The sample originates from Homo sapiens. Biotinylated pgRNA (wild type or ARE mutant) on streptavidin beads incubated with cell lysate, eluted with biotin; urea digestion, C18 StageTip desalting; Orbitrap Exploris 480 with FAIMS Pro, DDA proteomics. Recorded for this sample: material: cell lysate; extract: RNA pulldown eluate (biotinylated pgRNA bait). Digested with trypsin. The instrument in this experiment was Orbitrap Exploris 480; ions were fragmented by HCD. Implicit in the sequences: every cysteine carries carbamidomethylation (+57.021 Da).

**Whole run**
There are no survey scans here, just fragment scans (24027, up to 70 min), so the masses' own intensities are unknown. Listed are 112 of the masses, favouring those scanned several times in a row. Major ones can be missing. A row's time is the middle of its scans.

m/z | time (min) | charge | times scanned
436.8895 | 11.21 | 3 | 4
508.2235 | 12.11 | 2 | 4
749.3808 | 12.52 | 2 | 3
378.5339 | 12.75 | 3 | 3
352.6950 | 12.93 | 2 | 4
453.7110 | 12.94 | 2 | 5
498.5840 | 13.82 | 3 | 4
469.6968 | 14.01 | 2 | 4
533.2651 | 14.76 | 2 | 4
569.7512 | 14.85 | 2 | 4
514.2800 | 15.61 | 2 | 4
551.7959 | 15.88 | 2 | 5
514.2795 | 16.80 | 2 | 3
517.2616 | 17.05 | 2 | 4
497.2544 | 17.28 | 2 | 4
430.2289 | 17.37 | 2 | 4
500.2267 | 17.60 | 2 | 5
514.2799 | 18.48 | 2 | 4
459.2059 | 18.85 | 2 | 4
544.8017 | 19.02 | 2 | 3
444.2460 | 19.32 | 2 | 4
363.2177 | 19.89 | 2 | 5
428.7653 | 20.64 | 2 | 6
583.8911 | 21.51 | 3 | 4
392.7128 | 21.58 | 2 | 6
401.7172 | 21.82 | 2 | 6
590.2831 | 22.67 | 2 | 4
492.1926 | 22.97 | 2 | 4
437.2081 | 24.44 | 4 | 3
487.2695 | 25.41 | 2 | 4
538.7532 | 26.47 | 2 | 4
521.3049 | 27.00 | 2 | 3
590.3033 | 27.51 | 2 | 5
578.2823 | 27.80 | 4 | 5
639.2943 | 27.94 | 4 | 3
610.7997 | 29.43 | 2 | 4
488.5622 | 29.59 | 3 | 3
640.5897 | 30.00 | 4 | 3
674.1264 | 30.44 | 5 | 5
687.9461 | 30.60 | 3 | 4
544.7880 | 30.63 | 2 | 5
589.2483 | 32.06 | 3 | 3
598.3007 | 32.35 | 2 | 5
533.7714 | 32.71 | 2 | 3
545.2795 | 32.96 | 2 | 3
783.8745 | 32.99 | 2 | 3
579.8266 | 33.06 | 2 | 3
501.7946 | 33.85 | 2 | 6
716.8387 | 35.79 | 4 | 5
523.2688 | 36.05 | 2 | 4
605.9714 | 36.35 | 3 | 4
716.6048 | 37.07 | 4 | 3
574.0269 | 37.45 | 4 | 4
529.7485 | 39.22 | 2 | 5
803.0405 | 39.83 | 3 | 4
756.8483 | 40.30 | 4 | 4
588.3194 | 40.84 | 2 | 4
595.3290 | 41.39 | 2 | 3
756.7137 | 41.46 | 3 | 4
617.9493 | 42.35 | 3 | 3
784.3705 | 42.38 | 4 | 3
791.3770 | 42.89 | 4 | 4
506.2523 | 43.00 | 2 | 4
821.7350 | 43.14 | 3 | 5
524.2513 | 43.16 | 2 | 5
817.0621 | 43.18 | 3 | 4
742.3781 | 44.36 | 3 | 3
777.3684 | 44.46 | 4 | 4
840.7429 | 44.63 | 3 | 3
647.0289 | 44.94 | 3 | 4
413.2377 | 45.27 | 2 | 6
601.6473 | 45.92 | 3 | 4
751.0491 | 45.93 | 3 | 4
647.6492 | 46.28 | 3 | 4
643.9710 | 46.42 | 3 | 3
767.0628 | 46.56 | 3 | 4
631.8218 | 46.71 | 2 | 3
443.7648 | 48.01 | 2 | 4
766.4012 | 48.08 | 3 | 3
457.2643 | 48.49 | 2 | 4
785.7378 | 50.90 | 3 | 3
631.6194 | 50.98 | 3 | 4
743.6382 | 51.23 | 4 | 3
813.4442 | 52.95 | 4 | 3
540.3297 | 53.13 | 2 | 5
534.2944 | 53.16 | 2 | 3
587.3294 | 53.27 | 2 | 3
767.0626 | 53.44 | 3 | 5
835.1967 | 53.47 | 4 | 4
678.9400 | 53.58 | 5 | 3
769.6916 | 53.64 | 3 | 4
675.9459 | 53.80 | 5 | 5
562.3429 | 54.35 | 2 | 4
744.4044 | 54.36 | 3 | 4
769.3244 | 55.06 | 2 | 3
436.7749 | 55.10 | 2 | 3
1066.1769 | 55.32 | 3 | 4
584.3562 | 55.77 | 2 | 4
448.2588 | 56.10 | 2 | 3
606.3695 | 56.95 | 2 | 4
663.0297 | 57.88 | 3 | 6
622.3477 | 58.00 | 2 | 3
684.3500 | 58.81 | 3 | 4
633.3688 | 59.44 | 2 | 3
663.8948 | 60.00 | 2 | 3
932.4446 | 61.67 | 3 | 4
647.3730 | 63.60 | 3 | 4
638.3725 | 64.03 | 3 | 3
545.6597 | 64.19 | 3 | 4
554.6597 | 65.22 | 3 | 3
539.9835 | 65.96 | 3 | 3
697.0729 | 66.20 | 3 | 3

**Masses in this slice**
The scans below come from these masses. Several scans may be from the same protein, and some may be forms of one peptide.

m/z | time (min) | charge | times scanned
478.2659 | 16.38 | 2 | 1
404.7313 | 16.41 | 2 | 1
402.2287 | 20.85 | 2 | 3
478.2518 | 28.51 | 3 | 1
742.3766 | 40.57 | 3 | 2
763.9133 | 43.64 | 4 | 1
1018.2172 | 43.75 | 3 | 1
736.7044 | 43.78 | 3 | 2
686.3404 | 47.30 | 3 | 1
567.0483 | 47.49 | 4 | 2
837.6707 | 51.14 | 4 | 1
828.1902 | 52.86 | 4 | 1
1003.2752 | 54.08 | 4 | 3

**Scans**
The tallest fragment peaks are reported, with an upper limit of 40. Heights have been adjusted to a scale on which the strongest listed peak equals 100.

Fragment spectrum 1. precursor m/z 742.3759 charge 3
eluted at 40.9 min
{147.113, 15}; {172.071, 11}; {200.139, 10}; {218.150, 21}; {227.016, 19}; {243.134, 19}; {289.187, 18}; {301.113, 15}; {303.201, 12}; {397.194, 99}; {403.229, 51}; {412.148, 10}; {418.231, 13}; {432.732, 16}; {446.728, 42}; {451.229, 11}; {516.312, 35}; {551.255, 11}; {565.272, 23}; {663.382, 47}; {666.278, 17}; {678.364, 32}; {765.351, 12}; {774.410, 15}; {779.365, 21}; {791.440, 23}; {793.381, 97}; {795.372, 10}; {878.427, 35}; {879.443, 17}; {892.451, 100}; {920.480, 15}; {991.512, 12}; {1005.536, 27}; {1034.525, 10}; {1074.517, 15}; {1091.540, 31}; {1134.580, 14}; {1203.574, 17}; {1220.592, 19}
Identified fragments:
147.113,y1
172.071,int. GN
200.139,y2-H2O
218.150,y2
243.134,int. IE
289.187,y3
301.113,int. EGN
397.194,b7 2+
403.229,y4
446.728,b8 2+
516.312,y5
551.255,b5
663.382,y6
774.410,y7-NH3
791.440,y7
793.381,b7
892.451,b8
920.480,y8
1005.536,b9
1034.525,y9
1074.517,y10-NH3
1091.540,y10
1134.580,b10
1220.592,y11
Peptide: LGEHNIEVLEGNEQFINAAK (99%)

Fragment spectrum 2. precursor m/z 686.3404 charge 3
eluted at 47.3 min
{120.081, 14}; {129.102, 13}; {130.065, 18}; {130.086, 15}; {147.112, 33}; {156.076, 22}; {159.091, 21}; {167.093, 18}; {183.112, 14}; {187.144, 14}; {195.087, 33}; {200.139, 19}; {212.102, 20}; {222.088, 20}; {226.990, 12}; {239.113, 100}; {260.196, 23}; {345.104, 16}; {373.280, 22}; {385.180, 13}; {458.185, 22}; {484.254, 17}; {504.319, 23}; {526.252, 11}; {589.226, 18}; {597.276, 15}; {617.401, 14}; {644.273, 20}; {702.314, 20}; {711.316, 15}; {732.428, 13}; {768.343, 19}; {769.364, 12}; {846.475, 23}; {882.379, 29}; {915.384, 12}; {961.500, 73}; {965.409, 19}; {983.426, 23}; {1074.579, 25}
Identified fragments:
120.081,imm. F
129.102,y1-H2O
130.086,y1-NH3
147.112,y1
187.144,y3 2+
212.102,int. PN
239.113,b2
260.196,y2
345.104,int. DND
373.280,y3
458.185,int. LDND
504.319,y4
597.276,b5
617.401,y5
644.273,int. PNFNGN
711.316,b6
732.428,y6
768.343,b7
846.475,y7
882.379,b8
961.500,y8
965.409,b9-H2O
983.426,b9
1074.579,y9
Peptide: THPNFNGNTLDNDIMLIK (99%)

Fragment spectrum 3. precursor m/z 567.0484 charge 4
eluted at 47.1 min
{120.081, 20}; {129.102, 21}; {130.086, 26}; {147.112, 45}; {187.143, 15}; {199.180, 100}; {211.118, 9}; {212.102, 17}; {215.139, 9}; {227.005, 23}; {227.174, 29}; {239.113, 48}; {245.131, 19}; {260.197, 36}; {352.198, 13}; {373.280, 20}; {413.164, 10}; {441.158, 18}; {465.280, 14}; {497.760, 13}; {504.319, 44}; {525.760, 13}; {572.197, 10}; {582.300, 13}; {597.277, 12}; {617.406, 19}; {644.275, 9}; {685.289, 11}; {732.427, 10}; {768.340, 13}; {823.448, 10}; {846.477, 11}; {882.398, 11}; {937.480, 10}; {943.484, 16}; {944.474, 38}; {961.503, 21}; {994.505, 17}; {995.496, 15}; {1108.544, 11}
Compared with scan 2, the neutral mass is about 208.17 Da heavier. The peaks in common include that scan's y2, y3, y3 2+, y4, y5, y6, y7 and y8.
Identified fragments:
120.081,imm. F
129.102,y1-H2O
130.086,y1-NH3
147.112,y1
187.143,y3 2+
199.180,a2
211.118,int. TH-CO
212.102,int. PN
215.139,int. IT
227.174,b2
239.113,int. TH
245.131,int. IM
260.197,y2
352.198,int. ITH
373.280,y3
465.280,b4
497.760,b9 2+
504.319,y4
617.406,y5
644.275,int. PNFNGN
732.427,y6
823.448,b7
846.477,y7
937.480,b8
943.484,y8-H2O
944.474,y8-NH3
961.503,y8
994.505,b9
1108.544,b10
Peptide: IITHPNFNGNT(-h2o)LDNDIMLIK (70%) or IITHPNFNGNTLD(-h2o)NDIMLIK (15%)
Same sequence; the site is what is uncertain.

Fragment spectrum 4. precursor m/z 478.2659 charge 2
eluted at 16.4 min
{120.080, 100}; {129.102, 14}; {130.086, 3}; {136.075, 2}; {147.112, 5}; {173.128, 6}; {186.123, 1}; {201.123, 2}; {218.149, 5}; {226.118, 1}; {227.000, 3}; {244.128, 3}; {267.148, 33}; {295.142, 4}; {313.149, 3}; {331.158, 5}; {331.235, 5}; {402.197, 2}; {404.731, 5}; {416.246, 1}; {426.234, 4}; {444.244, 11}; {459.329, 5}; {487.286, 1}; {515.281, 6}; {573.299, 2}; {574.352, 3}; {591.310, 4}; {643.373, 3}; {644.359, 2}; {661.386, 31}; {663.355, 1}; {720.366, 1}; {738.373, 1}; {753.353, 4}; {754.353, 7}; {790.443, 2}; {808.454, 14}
Identified fragments:
120.080,imm. F
129.102,y1-H2O
130.086,y1-NH3
147.112,y1
201.123,y2-NH3
218.149,y2
244.128,int. DK
267.148,a2
295.142,b2
313.149,b5 2+
331.158,int. SDK
331.235,y3
404.731,y7 2+
444.244,int. SDKI
459.329,y4
574.352,y5
643.373,y6-H2O
644.359,y6-NH3
661.386,y6
720.366,b6-H2O
738.373,b6
790.443,y7-H2O
808.454,y7
Peptide: FFSDKIAK (99%)

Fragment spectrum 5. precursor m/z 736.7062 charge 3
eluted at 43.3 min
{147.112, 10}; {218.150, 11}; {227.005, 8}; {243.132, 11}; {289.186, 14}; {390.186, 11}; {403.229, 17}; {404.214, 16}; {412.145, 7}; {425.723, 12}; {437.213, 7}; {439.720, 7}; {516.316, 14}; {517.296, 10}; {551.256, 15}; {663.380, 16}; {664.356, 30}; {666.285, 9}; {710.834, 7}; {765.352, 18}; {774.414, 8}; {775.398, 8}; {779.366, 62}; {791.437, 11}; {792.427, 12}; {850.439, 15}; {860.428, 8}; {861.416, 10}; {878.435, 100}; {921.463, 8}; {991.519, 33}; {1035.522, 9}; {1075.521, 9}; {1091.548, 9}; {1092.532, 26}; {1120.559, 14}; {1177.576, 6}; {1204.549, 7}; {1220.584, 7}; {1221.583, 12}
Identified fragments: none
Peptide: not identified

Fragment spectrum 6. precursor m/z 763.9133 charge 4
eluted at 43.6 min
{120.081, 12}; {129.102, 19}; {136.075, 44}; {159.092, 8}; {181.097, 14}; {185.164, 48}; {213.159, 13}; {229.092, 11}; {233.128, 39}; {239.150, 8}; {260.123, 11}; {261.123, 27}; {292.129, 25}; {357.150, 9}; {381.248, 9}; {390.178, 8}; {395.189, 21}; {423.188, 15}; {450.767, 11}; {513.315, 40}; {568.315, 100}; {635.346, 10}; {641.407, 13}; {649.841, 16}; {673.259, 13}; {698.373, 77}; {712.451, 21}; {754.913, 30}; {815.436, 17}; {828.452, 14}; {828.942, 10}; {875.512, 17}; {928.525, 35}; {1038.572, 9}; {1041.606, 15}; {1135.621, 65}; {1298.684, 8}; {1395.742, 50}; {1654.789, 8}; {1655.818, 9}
Identified fragments:
120.081,imm. F
136.075,imm. Y
229.092,int. NN
233.128,int. PY-CO
261.123,int. PY
292.129,b2
357.150,int. NNQ
381.248,int. PVAL
390.178,int. NQF
513.315,y5
568.315,y10 2+
635.346,b11 2+
641.407,y6
649.841,y11 2+
698.373,y12 2+
712.451,y7
754.913,y13 2+
815.436,b7
828.452,y14 2+
875.512,y8
928.525,b8
1038.572,y9
1041.606,b9
1135.621,y10
1298.684,y11
1395.742,y12
Peptide: YQQKPVALINNQFLPYPYYAKPAAVR (99%)

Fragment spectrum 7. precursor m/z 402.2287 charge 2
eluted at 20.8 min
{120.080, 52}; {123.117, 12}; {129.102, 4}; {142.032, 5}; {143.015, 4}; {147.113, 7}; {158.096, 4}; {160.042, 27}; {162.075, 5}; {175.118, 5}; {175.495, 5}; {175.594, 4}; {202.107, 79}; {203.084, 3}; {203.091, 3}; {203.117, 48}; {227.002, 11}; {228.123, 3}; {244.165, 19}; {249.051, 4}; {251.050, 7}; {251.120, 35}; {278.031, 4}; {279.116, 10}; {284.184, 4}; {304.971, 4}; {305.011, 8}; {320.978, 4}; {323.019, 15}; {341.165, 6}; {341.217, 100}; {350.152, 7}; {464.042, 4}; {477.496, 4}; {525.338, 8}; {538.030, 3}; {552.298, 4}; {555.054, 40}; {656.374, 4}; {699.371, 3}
Identified fragments:
120.080,imm. F
129.102,y1-H2O
147.113,y1
203.084,int. MA
244.165,y2
251.120,a2
279.116,b2
341.217,y3
350.152,b3
525.338,y5
656.374,y6
Peptide: FMAIPPK (99%)

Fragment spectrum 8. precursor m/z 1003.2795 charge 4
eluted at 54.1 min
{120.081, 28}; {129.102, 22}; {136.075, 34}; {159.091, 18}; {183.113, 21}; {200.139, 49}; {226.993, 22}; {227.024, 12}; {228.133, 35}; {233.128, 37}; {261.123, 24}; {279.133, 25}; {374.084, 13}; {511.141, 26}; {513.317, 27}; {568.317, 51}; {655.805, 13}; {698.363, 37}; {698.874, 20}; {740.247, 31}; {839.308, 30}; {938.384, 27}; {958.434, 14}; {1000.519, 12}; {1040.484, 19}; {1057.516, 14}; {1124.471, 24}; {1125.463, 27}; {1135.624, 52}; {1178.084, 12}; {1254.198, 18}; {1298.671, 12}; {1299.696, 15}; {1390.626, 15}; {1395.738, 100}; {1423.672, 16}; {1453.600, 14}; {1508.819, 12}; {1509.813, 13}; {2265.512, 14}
Compared with scan 6, the neutral mass is about 957.46 Da heavier. Shared peaks include scan 6's y5, y10, y10 2+, y11, y12 and y12 2+.
Identified fragments:
120.081,imm. F
136.075,imm. Y
200.139,int. AK
228.133,int. LN
233.128,a2
261.123,b2
513.317,y5
568.317,y10 2+
698.363,y12 2+
958.434,b8
1135.624,y10
1178.084,b20 2+
1298.671,y11
1395.738,y12
1508.819,y13
1509.813,y13 M+1
Peptide: YPSYGLNYYQQKPVALINNQFLPYPYYAKPAAVR (60%)

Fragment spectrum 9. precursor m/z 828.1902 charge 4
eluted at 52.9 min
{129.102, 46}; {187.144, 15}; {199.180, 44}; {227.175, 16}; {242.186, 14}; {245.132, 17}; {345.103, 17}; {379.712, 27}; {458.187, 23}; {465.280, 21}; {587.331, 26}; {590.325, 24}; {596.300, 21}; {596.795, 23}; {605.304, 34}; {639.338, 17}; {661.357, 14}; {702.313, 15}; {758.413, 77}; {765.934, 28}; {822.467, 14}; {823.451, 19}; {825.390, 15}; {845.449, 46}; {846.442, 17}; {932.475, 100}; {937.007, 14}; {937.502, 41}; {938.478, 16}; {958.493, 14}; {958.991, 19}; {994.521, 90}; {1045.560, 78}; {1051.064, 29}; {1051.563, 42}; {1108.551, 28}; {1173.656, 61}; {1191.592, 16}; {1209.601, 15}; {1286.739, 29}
Identified fragments:
199.180,a2
227.175,b2
242.186,int. IK
245.132,int. IM
345.103,int. DND
379.712,y7 2+
458.187,int. LDND
465.280,b4
587.331,y11 2+
590.325,y5
596.300,b11-H2O 2+
596.795,b11-NH3 2+
605.304,b11 2+
661.357,y6
758.413,y7
765.934,y14 2+
822.467,y15 2+
823.451,b7
825.390,b15-NH3 2+
845.449,y8
932.475,y9
937.007,y17 2+
994.521,b9
1045.560,y10
1051.064,y19 2+
1051.563,y19 2+ M+1
1108.551,b10
1173.656,y11
1191.592,b11-H2O
1209.601,b11
1286.739,y12
Peptide: IITHPNFNGNTLDNDIMLIKLSSPATLNSR (99%)

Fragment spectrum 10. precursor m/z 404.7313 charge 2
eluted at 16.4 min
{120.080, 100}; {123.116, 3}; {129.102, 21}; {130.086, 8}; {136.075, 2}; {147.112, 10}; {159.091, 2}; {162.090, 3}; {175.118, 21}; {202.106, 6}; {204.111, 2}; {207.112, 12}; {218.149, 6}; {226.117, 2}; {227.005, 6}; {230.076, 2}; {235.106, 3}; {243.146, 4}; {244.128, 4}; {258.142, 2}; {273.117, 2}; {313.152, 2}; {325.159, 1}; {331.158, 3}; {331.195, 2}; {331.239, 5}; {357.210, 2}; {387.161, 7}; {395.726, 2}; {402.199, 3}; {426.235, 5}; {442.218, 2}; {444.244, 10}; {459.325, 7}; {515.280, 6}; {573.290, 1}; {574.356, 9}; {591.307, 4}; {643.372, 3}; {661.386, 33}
Relative to scan 4, this peptide measures about 147.07 Da lighter. Shared peaks include that scan's y1, y2, y3, y4, y5 and y6. Shifted by that mass, divided by the ion's charge: scan 4's b6 to 591.307 (b5 here), y7 2+ to 331.195 (y6 2+ here).
Identified fragments:
120.080,imm. F
129.102,y1-H2O
130.086,y1-NH3
147.112,y1
207.112,a2
218.149,y2
235.106,b2
244.128,int. DK
313.152,int. SDK-H2O
331.158,int. SDK
331.195,y6 2+
331.239,y3
357.210,int. DKI
395.726,precursor-H2O 2+
444.244,int. SDKI
459.325,y4
573.290,b5-H2O
574.356,y5
591.307,b5
643.372,y6-H2O
661.386,y6
Peptide: FSDKIAK (99%)

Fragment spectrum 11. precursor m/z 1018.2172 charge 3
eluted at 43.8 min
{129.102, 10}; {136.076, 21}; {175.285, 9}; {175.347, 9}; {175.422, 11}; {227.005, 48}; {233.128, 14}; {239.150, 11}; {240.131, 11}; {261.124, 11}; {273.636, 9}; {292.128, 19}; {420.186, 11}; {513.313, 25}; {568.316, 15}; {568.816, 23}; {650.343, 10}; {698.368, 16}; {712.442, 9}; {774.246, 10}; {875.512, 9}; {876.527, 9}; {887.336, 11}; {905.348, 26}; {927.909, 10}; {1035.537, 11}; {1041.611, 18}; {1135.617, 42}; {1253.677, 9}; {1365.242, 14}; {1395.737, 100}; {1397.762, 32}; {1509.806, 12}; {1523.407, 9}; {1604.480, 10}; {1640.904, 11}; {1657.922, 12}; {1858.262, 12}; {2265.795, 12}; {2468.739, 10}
Same neutral mass as scan 6, at another charge and at about the same time. Recurring here: that scan's b9, y5, y7, y8, y10, y10 2+, y12 and y12 2+.
Identified fragments:
136.076,imm. Y
233.128,int. PY-CO
261.124,int. PY
292.128,b2
420.186,b3
513.313,y5
568.316,y10 2+
698.368,y12 2+
712.442,y7
875.512,y8
1041.611,b9
1135.617,y10
1395.737,y12
1397.762,b12
1640.904,b14-NH3
1657.922,b14
Peptide: YQQKPVALINNQFLPYPYYAKPAAVR (90%)

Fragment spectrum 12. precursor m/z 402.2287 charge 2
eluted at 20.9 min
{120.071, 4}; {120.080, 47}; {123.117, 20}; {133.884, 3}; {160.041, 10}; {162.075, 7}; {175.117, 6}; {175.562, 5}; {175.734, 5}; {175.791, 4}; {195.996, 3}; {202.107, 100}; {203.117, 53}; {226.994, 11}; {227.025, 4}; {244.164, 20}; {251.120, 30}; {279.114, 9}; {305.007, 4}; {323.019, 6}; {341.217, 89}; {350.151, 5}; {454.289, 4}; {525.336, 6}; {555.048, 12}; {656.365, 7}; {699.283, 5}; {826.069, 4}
The same precursor as scan 7 and at about the same time. Shared peaks include that scan's b2, b3, y2, y3 and y5.
Identified fragments:
120.080,imm. F
244.164,y2
251.120,a2
279.114,b2
341.217,y3
350.151,b3
525.336,y5
Peptide: FMAIPPK (90%)

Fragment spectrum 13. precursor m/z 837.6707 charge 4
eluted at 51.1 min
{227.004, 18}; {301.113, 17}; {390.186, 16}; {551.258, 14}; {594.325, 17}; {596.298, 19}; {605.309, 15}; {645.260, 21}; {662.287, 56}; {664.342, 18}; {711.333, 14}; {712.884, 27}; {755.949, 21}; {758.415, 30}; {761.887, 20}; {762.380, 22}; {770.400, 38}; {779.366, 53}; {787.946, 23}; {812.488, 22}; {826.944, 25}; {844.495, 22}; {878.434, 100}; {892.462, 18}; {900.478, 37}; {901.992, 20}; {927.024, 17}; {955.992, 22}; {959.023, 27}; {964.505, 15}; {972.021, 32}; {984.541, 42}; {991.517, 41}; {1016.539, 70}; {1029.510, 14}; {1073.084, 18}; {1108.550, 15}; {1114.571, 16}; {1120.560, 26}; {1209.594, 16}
Identified fragments:
596.298,b11-H2O 2+
605.309,b11 2+
758.415,y7
955.992,y17 2+
991.517,b27 3+
1029.510,b28 3+
1108.550,b10
1120.560,y20 2+
1209.594,b11
Peptide: IITHPNFNGNTLDNDIMLIKLSSPATLNSR + a calcium ion in place of two protons (+37.947 Da) (site open) (30%)

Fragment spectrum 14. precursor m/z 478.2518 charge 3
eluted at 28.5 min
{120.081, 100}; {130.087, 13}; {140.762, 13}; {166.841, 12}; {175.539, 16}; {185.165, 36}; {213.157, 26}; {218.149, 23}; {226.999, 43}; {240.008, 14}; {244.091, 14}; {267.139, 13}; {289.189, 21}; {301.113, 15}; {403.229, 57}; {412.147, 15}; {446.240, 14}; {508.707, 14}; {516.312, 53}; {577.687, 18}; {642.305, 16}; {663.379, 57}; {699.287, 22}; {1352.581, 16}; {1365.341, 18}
Against scan 1, the neutral mass is about 792.37 Da lighter. Shared peaks include that scan's y2, y3, y4, y5 and y6. Shifted by that mass: scan 1's b9 to 213.157 (b2 here).
Identified fragments:
120.081,imm. F
130.087,y1-NH3
185.165,a2
213.157,b2
218.149,y2
244.091,int. NE
289.189,y3
301.113,int. EGN
403.229,y4
446.240,int. FINA
516.312,y5
642.305,b6
663.379,y6
Peptide: VLEGNEQFINAAK (99%)

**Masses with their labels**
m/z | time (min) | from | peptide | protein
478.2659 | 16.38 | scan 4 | FFSDKIAK | CSN3 of Bos taurus, a contaminant
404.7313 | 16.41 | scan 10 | FSDKIAK | CSN3 of Bos taurus, a contaminant
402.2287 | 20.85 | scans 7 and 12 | FMAIPPK | CSN3 of Bos taurus, a contaminant
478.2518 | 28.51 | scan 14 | VLEGNEQFINAAK | Trypsin (P00761) of Sus scrofa (or a close relative), a contaminant
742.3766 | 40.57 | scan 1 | LGEHNIEVLEGNEQFINAAK | PRSS1 (or a close relative)
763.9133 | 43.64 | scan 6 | YQQKPVALINNQFLPYPYYAKPAAVR | CSN3 of Bos taurus, a contaminant
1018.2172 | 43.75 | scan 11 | YQQKPVALINNQFLPYPYYAKPAAVR | CSN3 of Bos taurus, a contaminant
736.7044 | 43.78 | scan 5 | unassigned | -
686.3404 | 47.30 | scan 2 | THPNFNGNTLDNDIMLIK | Trypsin (P00761) of Sus scrofa, a contaminant
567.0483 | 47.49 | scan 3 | IITHPNFNGNT(-h2o)LDNDIMLIK (site uncertain) | Trypsin (P00761) of Sus scrofa, a contaminant
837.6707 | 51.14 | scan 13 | IITHPNFNGNTLDNDIMLIKLSSPATLNSR plus a calcium ion in place of two protons (+37.947 Da), site not determined (only a guess) | Trypsin (P00761) of Sus scrofa, a contaminant, if the peptide is right
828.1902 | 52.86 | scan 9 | IITHPNFNGNTLDNDIMLIKLSSPATLNSR | Trypsin (P00761) of Sus scrofa, a contaminant
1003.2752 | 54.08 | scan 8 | YPSYGLNYYQQKPVALINNQFLPYPYYAKPAAVR (uncertain) | CSN3 of Bos taurus, a contaminant, if the peptide is right

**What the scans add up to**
- Scans 2, 3, 9 and 14: 4 peptides of Trypsin (P00761, Sus scrofa), a common contaminant. These scans cover residues 65-107 of its 231 residues. 1 of the peptides could also come from a close relative. Scan 13 may belong here too.
- Scans 4, 6, 7, 10, 11 and 12: 4 peptides of Kappa-casein (CSN3, P02668, Bos taurus), a common contaminant. These scans cover residues 38-45, 64-89 and 126-132 of its 190 residues. Scan 8 may belong here too.